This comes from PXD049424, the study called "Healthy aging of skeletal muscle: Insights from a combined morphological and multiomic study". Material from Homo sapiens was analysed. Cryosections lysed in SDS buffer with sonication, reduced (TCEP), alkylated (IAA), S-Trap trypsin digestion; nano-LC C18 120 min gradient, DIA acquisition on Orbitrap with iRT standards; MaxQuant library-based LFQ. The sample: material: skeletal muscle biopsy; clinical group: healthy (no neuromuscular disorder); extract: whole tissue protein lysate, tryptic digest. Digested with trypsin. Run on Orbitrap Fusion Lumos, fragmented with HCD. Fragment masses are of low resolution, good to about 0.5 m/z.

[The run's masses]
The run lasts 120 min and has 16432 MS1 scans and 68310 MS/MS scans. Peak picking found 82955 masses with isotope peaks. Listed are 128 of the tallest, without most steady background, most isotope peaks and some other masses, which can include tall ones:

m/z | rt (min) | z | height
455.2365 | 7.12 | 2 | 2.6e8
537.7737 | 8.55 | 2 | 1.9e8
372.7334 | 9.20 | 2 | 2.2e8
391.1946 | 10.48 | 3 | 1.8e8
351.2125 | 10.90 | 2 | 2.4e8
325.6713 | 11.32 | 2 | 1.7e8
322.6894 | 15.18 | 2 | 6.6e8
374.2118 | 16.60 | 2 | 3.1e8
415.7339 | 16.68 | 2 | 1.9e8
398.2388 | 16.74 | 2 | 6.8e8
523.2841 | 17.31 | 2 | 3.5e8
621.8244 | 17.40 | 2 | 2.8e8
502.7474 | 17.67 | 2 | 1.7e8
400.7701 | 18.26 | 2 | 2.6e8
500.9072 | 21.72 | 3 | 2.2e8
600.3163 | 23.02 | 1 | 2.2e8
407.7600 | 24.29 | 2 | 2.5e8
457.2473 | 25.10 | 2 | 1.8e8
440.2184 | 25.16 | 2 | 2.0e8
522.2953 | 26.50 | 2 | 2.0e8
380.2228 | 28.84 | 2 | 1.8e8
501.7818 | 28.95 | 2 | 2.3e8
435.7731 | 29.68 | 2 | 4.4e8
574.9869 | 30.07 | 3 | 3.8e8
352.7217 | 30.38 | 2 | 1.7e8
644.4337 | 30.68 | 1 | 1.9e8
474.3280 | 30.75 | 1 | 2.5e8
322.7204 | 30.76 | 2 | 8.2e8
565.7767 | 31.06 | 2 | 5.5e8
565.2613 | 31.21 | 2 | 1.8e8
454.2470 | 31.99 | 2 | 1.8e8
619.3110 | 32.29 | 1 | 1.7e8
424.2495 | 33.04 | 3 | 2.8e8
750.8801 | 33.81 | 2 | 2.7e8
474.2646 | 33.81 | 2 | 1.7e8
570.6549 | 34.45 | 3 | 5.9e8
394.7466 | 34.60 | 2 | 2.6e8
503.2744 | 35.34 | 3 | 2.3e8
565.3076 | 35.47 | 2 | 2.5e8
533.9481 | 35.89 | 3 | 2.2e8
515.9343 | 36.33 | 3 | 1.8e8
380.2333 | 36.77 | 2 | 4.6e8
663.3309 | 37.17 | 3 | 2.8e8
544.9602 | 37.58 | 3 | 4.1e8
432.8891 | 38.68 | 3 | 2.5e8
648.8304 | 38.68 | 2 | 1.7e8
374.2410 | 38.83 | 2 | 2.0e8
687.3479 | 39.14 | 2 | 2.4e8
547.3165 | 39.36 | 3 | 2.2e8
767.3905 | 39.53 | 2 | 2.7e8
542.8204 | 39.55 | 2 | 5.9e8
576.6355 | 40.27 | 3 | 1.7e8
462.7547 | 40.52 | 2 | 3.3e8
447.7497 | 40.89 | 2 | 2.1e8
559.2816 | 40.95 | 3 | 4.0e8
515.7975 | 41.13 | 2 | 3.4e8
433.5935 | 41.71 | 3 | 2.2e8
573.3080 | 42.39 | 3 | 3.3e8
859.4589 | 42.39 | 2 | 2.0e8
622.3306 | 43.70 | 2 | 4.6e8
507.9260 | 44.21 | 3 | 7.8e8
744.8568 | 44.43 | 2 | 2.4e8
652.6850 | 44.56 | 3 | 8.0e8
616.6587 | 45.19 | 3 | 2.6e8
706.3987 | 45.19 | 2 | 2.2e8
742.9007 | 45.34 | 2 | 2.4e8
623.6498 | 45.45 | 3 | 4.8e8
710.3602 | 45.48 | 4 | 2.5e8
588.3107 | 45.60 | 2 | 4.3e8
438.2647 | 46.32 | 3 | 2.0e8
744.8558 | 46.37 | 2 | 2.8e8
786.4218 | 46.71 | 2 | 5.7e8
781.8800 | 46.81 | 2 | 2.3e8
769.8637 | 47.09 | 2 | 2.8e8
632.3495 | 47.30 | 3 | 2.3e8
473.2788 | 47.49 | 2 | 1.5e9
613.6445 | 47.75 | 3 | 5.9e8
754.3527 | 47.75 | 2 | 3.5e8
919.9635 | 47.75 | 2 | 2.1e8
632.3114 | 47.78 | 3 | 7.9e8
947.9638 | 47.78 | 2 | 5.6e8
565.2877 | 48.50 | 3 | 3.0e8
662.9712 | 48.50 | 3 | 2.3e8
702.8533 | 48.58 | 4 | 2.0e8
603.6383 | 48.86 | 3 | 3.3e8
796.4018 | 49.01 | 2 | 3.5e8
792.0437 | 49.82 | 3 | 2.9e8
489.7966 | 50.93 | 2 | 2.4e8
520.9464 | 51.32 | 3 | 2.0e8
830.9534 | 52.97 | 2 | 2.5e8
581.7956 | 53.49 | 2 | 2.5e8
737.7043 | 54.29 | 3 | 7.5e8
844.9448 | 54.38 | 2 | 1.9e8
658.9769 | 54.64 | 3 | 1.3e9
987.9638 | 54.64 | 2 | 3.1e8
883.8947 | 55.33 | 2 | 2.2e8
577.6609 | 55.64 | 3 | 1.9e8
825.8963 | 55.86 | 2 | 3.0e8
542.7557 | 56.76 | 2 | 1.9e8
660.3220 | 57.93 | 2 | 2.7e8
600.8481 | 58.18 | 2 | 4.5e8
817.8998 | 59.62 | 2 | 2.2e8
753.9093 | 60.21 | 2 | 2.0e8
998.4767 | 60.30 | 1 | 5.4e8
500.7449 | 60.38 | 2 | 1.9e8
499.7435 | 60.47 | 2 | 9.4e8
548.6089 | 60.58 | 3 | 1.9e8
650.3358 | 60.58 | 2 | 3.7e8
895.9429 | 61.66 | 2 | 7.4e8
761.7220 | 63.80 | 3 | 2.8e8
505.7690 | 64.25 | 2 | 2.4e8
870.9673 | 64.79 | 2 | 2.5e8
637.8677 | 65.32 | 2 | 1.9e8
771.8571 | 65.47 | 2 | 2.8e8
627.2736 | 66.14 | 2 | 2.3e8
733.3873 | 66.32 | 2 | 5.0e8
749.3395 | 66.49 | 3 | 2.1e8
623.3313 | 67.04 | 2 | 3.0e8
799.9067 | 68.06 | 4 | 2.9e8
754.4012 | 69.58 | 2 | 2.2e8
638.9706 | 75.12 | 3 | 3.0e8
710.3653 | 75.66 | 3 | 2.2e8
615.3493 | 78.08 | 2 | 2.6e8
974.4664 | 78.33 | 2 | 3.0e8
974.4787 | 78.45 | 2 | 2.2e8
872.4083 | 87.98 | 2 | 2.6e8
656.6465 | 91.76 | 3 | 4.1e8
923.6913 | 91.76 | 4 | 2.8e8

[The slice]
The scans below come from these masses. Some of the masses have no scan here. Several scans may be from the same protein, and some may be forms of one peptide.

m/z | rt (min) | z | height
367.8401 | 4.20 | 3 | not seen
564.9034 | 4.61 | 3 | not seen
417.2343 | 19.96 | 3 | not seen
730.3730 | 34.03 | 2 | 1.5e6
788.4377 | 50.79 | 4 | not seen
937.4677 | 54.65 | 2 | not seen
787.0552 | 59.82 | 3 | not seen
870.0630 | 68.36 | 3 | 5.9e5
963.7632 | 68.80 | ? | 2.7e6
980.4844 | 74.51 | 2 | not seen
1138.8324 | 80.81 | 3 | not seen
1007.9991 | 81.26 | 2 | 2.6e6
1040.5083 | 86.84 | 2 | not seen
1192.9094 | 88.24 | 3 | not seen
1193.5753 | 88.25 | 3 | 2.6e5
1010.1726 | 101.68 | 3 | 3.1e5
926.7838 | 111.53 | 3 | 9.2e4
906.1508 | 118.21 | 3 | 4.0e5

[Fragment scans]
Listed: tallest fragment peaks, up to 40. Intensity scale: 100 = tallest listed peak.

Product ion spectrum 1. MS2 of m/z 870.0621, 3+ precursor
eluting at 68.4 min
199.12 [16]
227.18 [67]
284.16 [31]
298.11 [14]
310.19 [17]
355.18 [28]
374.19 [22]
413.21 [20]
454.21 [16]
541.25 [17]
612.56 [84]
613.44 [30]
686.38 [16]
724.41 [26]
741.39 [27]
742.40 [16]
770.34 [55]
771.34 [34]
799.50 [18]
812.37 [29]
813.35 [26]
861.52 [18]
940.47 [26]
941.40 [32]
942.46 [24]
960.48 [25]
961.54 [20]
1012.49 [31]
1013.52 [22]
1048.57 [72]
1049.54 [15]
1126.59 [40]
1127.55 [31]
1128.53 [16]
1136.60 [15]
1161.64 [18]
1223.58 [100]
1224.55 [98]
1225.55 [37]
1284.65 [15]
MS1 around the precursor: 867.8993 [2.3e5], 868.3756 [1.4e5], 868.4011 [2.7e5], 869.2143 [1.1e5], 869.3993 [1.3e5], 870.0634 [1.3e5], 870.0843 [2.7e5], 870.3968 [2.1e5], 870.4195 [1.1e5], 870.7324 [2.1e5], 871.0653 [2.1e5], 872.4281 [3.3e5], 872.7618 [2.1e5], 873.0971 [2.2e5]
Annotated peaks: 310.19 is y_2; 770.34 is y_6; 940.47 is y_8; 1126.59 is y_10; 1223.58 is y_11; 612.56 is y_11(2+); 298.11 is b_3; 741.39 is b_7; 812.37 is b_8; 941.40 is b_9; 1012.49 is b_10; 861.52 is b_17-H2O(2+); 742.40 is b_7 M+1; 771.34 is y_6 M+1; 942.46 is b_9 M+1; 1013.52 is b_10 M+1; 1127.55 is y_10 M+1
Sequence: LSPEWGAAEAPEFPGEAVSEDEYK
Conf.: probable

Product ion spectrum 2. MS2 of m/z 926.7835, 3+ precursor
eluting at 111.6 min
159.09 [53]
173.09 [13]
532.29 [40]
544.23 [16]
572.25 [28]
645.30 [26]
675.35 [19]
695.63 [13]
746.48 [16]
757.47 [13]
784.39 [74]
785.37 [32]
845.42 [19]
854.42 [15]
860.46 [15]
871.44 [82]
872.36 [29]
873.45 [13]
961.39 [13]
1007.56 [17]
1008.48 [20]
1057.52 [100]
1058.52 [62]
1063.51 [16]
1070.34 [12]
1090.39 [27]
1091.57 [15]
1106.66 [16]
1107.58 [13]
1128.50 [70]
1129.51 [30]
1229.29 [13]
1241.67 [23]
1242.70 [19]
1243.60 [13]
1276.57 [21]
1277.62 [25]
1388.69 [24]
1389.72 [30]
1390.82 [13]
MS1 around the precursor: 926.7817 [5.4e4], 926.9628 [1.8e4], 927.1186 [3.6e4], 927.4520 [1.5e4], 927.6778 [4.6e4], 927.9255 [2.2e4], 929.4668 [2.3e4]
Annotated peaks: 572.25 is y_5; 784.39 is y_7; 871.44 is y_8; 1057.52 is y_9; 1128.50 is y_10; 1241.67 is y_11; 1388.69 is y_12; 757.47 is b_7; 961.39 is b_9; 1090.39 is b_10; 1276.57 is b_11; 1389.72 is b_12; 695.63 is b_12(2+); 854.42 is y_8-NH3; 159.09 is imm. W; 785.37 is y_7 M+1; 872.36 is y_8 M+1; 1058.52 is y_9 M+1; 1091.57 is b_10 M+1; 1129.51 is y_10 M+1; 1242.70 is y_11 M+1; 1390.82 is b_12 M+1
Sequence: LDSQNAQGFEWLFLAWSPDNSPVR selected as M+1
Conf.: probable

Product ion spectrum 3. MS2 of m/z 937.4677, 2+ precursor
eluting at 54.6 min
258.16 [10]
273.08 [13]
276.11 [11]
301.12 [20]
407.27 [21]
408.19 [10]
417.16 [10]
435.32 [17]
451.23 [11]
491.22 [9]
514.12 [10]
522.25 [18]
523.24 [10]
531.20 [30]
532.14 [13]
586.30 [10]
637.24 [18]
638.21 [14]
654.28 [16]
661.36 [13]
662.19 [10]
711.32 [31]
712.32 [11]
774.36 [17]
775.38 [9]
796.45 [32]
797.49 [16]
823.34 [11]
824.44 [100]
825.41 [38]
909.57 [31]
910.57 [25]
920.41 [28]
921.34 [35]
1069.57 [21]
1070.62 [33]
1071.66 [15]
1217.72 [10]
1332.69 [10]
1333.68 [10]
Annotated peaks: 1070.62 is y_10; 1217.72 is y_11; 1332.69 is y_12; 514.12 is a_6; 1071.66 is y_10 M+1; 1333.68 is y_12 M+1
Sequence: VGAEGQDFPVQ(deam)VEEVAAK
Conf.: unlikely
Also possible: VGAEGQDFPVQVEEVAAK selected as M+1, unlikely

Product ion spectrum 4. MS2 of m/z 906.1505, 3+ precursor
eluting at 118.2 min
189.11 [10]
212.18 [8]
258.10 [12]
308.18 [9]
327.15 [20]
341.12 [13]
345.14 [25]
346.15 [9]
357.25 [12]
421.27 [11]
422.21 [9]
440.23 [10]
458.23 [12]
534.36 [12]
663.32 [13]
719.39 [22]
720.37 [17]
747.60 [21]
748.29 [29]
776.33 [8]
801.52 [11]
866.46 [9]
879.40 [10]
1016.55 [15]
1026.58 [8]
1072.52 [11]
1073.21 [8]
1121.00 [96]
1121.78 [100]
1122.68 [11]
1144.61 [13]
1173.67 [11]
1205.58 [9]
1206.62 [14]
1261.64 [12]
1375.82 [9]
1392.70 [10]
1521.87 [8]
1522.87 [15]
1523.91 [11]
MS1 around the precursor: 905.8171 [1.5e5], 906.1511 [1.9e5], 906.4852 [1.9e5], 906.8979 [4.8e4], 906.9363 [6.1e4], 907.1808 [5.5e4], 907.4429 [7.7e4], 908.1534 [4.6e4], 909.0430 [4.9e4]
Annotated peaks: 719.39 is y_6; 866.46 is y_7; 1205.58 is y_10; 1072.52 is y_18(2+); 1121.00 is y_19(2+); 189.11 is b_2; 345.14 is b_4-H2O; 458.23 is b_5-H2O; 747.60 is b_14-H2O(2+); 258.10 is b_3-H2O or y_2-H2O
Sequence: TSSSIPPIILLQ(deam)FLHMAFPQFAEK
Conf.: possible
Also possible: TSSSIPPIILLQFLHMAFPQ(deam)FAEK, unlikely
Positional isomers that this scan does not fully resolve.

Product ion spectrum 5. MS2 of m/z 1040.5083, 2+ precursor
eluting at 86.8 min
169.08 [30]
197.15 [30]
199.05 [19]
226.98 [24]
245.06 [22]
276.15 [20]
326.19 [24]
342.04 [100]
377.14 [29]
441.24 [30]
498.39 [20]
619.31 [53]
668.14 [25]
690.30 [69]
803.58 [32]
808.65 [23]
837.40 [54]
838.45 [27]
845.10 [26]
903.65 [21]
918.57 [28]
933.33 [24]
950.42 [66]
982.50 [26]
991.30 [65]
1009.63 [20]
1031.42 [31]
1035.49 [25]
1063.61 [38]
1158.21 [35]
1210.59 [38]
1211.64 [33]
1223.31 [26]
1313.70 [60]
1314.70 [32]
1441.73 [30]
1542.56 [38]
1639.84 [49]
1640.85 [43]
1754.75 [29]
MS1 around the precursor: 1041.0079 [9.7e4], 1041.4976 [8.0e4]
Annotated peaks: 276.15 is y_2; 377.14 is y_3; 619.31 is y_5; 690.30 is y_6; 837.40 is y_7; 950.42 is y_8; 1063.61 is y_9; 1210.59 is y_10; 1313.70 is y_11; 1441.73 is y_12; 1542.56 is y_13; 1639.84 is y_14; 1754.75 is y_15; 991.30 is y_17(2+); 197.15 is b_2; 326.19 is b_3; 441.24 is b_4; 169.08 is a_2; 1031.42 is parent-H2O(2+); 838.45 is y_7 M+1; 1211.64 is y_10 M+1; 1314.70 is y_11 M+1; 1640.85 is y_14 M+1
Sequence: VPEDPTQCFLLFANQTEK
Conf.: probable

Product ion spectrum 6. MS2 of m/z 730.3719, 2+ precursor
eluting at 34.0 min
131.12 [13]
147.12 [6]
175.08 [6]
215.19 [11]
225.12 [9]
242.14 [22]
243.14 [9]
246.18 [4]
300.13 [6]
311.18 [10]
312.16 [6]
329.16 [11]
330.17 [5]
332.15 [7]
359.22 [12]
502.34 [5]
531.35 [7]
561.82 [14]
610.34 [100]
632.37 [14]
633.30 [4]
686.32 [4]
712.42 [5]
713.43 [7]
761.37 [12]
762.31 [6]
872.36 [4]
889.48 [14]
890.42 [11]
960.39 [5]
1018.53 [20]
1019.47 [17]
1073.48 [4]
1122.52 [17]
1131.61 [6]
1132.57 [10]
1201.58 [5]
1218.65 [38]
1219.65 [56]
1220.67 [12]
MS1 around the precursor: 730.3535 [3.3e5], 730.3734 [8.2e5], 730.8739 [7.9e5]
Annotated peaks: 175.08 is y_1; 246.18 is y_2; 359.22 is y_3; 531.35 is y_5; 632.37 is y_6; 761.37 is y_7; 889.48 is y_8; 1018.53 is y_9; 1131.61 is y_10; 1218.65 is y_11; 242.14 is b_2; 329.16 is b_3; 872.36 is y_8-NH3; 1201.58 is y_11-NH3; 225.12 is b_2-NH3; 311.18 is b_3-H2O; 1073.48 is a_10; 633.30 is y_6 M+1; 762.31 is y_7 M+1
Sequence: LQSLEQETGDIAR
Conf.: confident

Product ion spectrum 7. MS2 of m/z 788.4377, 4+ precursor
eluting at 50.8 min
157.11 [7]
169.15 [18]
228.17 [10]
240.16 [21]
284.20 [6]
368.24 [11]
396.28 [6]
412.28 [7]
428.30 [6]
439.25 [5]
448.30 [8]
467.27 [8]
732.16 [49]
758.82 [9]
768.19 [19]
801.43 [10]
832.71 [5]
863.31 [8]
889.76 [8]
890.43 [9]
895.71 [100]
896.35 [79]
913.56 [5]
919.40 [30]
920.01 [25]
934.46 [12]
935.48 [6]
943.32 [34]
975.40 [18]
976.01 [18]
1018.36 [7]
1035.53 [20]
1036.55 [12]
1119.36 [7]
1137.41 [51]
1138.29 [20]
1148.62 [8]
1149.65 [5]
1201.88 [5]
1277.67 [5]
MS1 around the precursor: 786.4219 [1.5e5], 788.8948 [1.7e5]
Annotated peaks: 448.30 is y_4; 768.19 is y_15(2+); 832.71 is y_16(2+); 896.35 is y_17(2+); 1137.41 is y_21(2+); 801.43 is y_22(3+); 863.31 is y_24(3+); 895.71 is y_25(3+); 919.40 is y_26(3+); 943.32 is y_27(3+); 157.11 is b_2; 228.17 is b_3; 396.28 is b_5; 467.27 is b_6; 976.01 is b_20-H2O(2+); 368.24 is a_5; 439.25 is a_6; 758.82 is y_21(3+) or y_15-H2O(2+); 975.40 is b_11 or y_28(3+)
Sequence: VGAPAAPSVKPQQQQEPLAAVRPPLGDLSTK
Conf.: confident

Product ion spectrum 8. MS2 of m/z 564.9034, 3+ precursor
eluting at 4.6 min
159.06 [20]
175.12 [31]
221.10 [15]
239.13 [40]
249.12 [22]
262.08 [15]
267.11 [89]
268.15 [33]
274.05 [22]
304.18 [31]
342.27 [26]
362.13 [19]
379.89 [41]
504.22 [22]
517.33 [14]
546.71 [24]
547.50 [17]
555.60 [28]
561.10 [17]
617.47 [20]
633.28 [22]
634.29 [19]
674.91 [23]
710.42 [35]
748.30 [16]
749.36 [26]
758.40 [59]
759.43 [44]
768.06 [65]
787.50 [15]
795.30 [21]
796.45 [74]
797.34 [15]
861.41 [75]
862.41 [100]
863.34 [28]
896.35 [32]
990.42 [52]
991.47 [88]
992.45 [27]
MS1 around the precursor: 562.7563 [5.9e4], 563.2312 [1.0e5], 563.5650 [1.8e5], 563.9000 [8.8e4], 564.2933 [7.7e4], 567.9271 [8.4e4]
Annotated peaks: 175.12 is y_1; 262.08 is y_2; 795.30 is y_7; 896.35 is y_8; 517.33 is y_9(2+); 561.10 is y_10(2+); 617.47 is y_11(2+); 674.91 is y_12(2+); 710.42 is y_13(2+); 768.06 is y_14(2+); 796.45 is y_15(2+); 159.06 is b_2; 274.05 is b_3; 787.50 is y_15-H2O(2+)
Sequence: TGDADLSHTSSDDESR
Conf.: confident

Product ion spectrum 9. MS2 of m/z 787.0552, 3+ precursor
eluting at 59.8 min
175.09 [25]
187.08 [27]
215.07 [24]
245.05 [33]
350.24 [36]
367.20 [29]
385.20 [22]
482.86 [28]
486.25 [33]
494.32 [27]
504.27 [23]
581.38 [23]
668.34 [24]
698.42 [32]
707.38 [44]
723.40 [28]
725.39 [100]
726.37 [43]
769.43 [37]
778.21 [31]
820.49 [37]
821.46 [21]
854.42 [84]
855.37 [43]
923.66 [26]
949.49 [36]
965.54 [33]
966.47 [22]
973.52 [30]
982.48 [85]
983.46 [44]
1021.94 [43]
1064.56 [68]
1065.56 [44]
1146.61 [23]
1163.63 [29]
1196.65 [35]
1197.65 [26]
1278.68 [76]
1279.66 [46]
Annotated peaks: 175.09 is y_1; 494.32 is y_4; 581.38 is y_5; 668.34 is y_6; 725.39 is y_7; 854.42 is y_8; 982.48 is y_9; 1196.65 is y_11; 350.24 is b_3; 707.38 is b_6; 820.49 is b_7; 949.49 is b_8; 1064.56 is b_9; 1163.63 is b_10; 1278.68 is b_11; 726.37 is y_7 M+1; 821.46 is b_7 M+1; 855.37 is y_8 M+1; 983.46 is y_9 M+1; 1065.56 is b_9 M+1; 1197.65 is y_11 M+1; 1279.66 is b_11 M+1
Sequence: VHIIEDLEDVDVQEGSSATFR
Conf.: confident

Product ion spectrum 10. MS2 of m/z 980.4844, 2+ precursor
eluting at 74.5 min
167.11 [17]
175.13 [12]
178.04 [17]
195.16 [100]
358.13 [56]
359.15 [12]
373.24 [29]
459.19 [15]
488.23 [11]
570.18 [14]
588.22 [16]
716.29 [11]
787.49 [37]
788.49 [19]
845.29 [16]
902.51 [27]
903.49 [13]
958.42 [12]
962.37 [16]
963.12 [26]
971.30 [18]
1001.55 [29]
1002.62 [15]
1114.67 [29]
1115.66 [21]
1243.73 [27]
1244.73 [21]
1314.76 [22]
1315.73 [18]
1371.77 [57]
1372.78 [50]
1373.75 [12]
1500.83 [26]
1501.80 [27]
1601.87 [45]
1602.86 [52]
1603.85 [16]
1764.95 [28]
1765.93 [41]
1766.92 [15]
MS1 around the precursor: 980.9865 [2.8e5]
Annotated peaks: 175.13 is y_1; 373.24 is y_3; 488.23 is y_4; 787.49 is y_7; 902.51 is y_8; 1001.55 is y_9; 1114.67 is y_10; 1243.73 is y_11; 1314.76 is y_12; 1371.77 is y_13; 1500.83 is y_14; 1601.87 is y_15; 1764.95 is y_16; 195.16 is b_2; 358.13 is b_3; 459.19 is b_4; 588.22 is b_5; 716.29 is b_7; 845.29 is b_8; 958.42 is b_9; 178.04 is b_2-NH3; 570.18 is b_5-H2O; 167.11 is a_2; 971.30 is parent-H2O(2+); 359.15 is b_3 M+1; 788.49 is y_7 M+1; 903.49 is y_8 M+1; 1002.62 is y_9 M+1; 1115.66 is y_10 M+1; 1244.73 is y_11 M+1; 1315.73 is y_12 M+1; 1372.78 is y_13 M+1; 1501.80 is y_14 M+1; 1602.86 is y_15 M+1
Sequence: GHYTEGAELVDSVLDVVR selected as M+1
Conf.: possible

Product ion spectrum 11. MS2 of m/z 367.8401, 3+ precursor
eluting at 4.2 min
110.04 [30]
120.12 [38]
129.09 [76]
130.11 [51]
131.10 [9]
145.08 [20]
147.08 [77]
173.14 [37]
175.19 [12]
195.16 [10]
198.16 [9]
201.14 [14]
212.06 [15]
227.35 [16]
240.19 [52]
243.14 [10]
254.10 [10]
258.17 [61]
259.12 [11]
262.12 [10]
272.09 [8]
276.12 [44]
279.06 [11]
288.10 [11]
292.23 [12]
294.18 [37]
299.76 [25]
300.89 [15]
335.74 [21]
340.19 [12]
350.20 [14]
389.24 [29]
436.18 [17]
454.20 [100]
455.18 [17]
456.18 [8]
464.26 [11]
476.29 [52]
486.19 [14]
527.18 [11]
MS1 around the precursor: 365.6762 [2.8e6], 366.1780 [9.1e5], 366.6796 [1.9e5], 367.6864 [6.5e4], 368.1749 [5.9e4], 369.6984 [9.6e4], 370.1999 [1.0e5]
Annotated peaks: 147.08 is y_1; 294.18 is y_2; 129.09 is y_1-H2O; 340.19 is y_5(2+) or b_5(2+)
Sequence: QMYKQEM(ox)K
Conf.: possible
Also possible: QM(ox)YKQEMK, possible
Positional isomers that this scan does not fully resolve.

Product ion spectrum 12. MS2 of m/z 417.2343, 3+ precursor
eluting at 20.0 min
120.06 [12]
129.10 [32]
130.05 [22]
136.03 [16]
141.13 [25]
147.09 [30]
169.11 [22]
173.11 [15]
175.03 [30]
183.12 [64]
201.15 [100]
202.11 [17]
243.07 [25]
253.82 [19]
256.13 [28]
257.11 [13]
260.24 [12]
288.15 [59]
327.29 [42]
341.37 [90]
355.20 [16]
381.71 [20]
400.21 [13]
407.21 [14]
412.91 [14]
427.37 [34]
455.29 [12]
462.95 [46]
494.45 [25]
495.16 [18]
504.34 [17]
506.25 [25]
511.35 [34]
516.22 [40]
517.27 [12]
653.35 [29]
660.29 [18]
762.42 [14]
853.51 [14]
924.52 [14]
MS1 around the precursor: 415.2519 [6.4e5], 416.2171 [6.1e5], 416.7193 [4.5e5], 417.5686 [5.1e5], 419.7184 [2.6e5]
Annotated peaks: 147.09 is y_1; 260.24 is y_2; 516.22 is y_5; 653.35 is y_6; 327.29 is y_6(2+); 853.51 is y_8; 427.37 is y_8(2+); 924.52 is y_9; 462.95 is y_9(2+); 511.35 is y_10(2+); 341.37 is y_10(3+); 129.10 is y_1-H2O; 201.15 is a_2; 243.07 is y_2-NH3 or b_5(2+); 517.27 is y_5 M+1
Sequence: EVPASLHGAQLK
Conf.: confident

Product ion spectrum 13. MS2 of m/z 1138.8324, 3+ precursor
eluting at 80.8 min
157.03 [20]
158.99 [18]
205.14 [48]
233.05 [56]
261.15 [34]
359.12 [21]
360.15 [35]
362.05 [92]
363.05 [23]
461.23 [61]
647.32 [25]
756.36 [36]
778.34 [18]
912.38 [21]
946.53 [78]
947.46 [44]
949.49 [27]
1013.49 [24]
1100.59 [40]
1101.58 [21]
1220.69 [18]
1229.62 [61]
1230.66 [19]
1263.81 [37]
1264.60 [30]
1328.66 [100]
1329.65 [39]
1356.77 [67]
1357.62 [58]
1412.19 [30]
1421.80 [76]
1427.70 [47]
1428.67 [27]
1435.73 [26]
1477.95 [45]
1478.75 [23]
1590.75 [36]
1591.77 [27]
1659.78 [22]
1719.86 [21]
Annotated peaks: 261.15 is y_3; 461.23 is y_5; 647.32 is y_6; 778.34 is y_7; 946.53 is y_9; 1435.73 is y_14; 1659.78 is y_16; 1477.95 is b_27(2+); 360.15 is b_3 or y_4; 1013.49 is y_29-H2O(3+) or y_29-NH3(3+); 158.99 is imm. W; 947.46 is y_9 M+1
Sequence: T[-18.0106]M[+15.9949]EVLEGESCSFECVLSHESASDPAMWTVGGK
Conf.: unlikely
Also possible: TM[+15.9949]E[-18.0106]VLEGESCSFECVLSHESASDPAMWTVGGK, unlikely
Positional isomers that this scan does not fully resolve.

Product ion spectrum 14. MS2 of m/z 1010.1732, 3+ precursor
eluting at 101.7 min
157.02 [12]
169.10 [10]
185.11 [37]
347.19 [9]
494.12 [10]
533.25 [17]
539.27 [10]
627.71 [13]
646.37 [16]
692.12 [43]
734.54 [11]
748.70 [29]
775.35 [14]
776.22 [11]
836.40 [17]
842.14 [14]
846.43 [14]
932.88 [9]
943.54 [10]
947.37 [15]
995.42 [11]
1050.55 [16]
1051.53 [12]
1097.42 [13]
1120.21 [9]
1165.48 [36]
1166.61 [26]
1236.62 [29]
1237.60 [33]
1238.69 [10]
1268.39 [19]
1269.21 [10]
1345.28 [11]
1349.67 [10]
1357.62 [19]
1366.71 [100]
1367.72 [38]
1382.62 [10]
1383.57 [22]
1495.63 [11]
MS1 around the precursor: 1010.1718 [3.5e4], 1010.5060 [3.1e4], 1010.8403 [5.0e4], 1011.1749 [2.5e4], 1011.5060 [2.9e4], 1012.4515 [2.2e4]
Annotated peaks: 347.19 is y_3; 533.25 is y_5; 646.37 is y_6; 775.35 is y_7; 846.43 is y_8; 947.37 is y_9; 1050.55 is y_10; 1165.48 is y_11; 1236.62 is y_12; 1349.67 is y_13; 1097.42 is y_20(2+); 185.11 is b_2; 836.40 is b_7; 932.88 is b_16(2+); 157.02 is a_2; 1268.39 is y_22(2+) or b_23-H2O(2+); 1357.62 is y_24-NH3(2+) or y_24-H2O(2+); 1383.57 is b_25-NH3(2+) or b_25-H2O(2+); 1051.53 is y_10 M+1; 1166.61 is y_11 M+1
Sequence: LALPVWRPPDFEEELADCTAELGETVK
Conf.: probable

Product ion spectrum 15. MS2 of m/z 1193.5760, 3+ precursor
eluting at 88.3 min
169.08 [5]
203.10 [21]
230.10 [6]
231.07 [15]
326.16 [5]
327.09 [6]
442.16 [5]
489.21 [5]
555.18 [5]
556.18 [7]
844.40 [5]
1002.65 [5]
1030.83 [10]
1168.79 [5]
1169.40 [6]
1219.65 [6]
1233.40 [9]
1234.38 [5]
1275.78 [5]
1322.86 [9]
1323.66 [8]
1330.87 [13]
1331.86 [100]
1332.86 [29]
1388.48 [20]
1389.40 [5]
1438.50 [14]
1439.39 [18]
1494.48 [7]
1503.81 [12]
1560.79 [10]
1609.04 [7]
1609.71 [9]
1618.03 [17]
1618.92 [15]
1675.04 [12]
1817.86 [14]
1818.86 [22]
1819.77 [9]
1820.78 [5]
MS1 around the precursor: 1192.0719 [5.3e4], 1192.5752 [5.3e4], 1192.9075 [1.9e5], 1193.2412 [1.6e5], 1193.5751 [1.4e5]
Annotated peaks: 1818.86 is y_15; 1030.83 is y_18(2+); 1169.40 is y_20(2+); 1233.40 is y_21(2+); 1331.86 is y_23(2+); 1388.48 is y_24(2+); 1438.50 is y_25(2+); 1560.79 is y_27(2+); 1618.03 is y_28(2+); 1675.04 is y_29(2+); 231.07 is b_2; 230.10 is b_4(2+); 1322.86 is y_23-H2O(2+); 1494.48 is y_26-H2O(2+); 326.16 is b_3-H2O; 556.18 is b_5-H2O; 203.10 is a_2; 1609.71 is y_28-H2O(2+) or y_28-NH3(2+); 1819.77 is y_15 M+1
Sequence: VMIDN[+0.9840]ETLPVEYLGGKPLCMNQYYQILSSCR
Conf.: unlikely
Also possible: VMIDNETLPVEYLGGKPLCMN[+0.9840]QYYQILSSCR, unlikely; VMIDNETLPVEYLGGKPLCMNQ[+0.9840]YYQILSSCR, unlikely; VMIDNETLPVEYLGGKPLCMNQYYQILSSCR selected as M+1, unlikely

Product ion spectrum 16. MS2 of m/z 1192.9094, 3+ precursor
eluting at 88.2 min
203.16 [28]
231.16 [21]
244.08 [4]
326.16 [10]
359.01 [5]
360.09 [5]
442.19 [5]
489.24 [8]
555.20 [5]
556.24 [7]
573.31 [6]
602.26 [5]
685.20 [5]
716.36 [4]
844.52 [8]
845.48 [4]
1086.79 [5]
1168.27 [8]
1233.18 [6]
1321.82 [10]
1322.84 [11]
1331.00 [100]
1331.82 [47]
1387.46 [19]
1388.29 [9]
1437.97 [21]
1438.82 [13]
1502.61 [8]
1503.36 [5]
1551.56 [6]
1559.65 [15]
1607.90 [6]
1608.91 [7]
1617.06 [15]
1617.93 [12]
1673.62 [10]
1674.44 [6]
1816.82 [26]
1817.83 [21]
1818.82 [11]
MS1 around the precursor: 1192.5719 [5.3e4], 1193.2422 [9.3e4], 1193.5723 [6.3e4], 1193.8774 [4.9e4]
Annotated peaks: 1607.90 is y_13; 1233.18 is y_21(2+); 1331.00 is y_23(2+); 1437.97 is y_25(2+); 1502.61 is y_26(2+); 1559.65 is y_27(2+); 1617.06 is y_28(2+); 1673.62 is y_29(2+); 231.16 is b_2; 573.31 is b_5; 326.16 is b_3-H2O; 442.19 is b_4-NH3; 555.20 is b_5-H2O; 556.24 is b_5-NH3; 685.20 is b_6-NH3; 203.16 is a_2; 1387.46 is y_24(2+) or b_12-NH3; 1608.91 is y_13 M+1
Sequence: VMIDNETLPVEYLGGKPLCM[+15.9949]N[-17.0265]QYYQILSSCR
Conf.: unlikely
Also possible: VMIDNETLPVEYLGGKPLCM[+15.9949]NQYYQ[-17.0265]ILSSCR, unlikely; VMIDNETLPVEYLGGKPLCM[+15.9949]NQ[-17.0265]YYQILSSCR, unlikely
Positional isomers that this scan does not fully resolve.

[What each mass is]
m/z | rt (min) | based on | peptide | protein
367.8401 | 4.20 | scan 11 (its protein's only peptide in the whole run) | QMYKQEM(ox)K (site uncertain) | ZNF425 (rests on one peptide)
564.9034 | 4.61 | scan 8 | TGDADLSHTSSDDESR | OBSCN
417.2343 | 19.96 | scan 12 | EVPASLHGAQLK | OBSCN
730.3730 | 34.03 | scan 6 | LQSLEQETGDIAR | OBSCN
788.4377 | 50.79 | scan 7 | VGAPAAPSVKPQQQQEPLAAVRPPLGDLSTK | OBSCN
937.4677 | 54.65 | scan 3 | VGAEGQDFPVQ(deam)VEEVAAK (only a guess) | OBSCN, if the peptide is right
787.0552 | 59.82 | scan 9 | VHIIEDLEDVDVQEGSSATFR | OBSCN
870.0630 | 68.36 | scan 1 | LSPEWGAAEAPEFPGEAVSEDEYK | OBSCN
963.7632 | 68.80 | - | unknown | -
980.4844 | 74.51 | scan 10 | GHYTEGAELVDSVLDVVR selected as M+1 (only a guess) | TUBB4B (or a close relative), if the peptide is right
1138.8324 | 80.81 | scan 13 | T[-18.0106]M[+15.9949]EVLEGESCSFECVLSHESASDPAMWTVGGK (only a guess) | OBSCN, if the peptide is right
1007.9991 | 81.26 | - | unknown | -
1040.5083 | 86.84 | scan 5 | VPEDPTQCFLLFANQTEK | CYB5R1
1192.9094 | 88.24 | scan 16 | VMIDNETLPVEYLGGKPLCM[+15.9949]N[-17.0265]QYYQILSSCR (only a guess) | CRAT, if the peptide is right
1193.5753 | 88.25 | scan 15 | VMIDN[+0.9840]ETLPVEYLGGKPLCMNQYYQILSSCR (only a guess) | CRAT, if the peptide is right
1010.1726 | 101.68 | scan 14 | LALPVWRPPDFEEELADCTAELGETVK | OBSCN
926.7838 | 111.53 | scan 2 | LDSQNAQGFEWLFLAWSPDNSPVR selected as M+1 | TWF2
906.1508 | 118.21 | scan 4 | TSSSIPPIILLQ(deam)FLHMAFPQFAEK (uncertain) | USP14, if the peptide is right

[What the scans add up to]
- Scans 1, 6, 7, 8, 9, 12 and 14: 7 peptides of Obscurin (OBSCN, Q5VST9). These scans cover residues 672-683, 3005-3025, 4074-4086, 4795-4810, 4835-4865, 5668-5691 and 6006-6032 of its 7968 residues. Scans 3 and 13 may belong here too.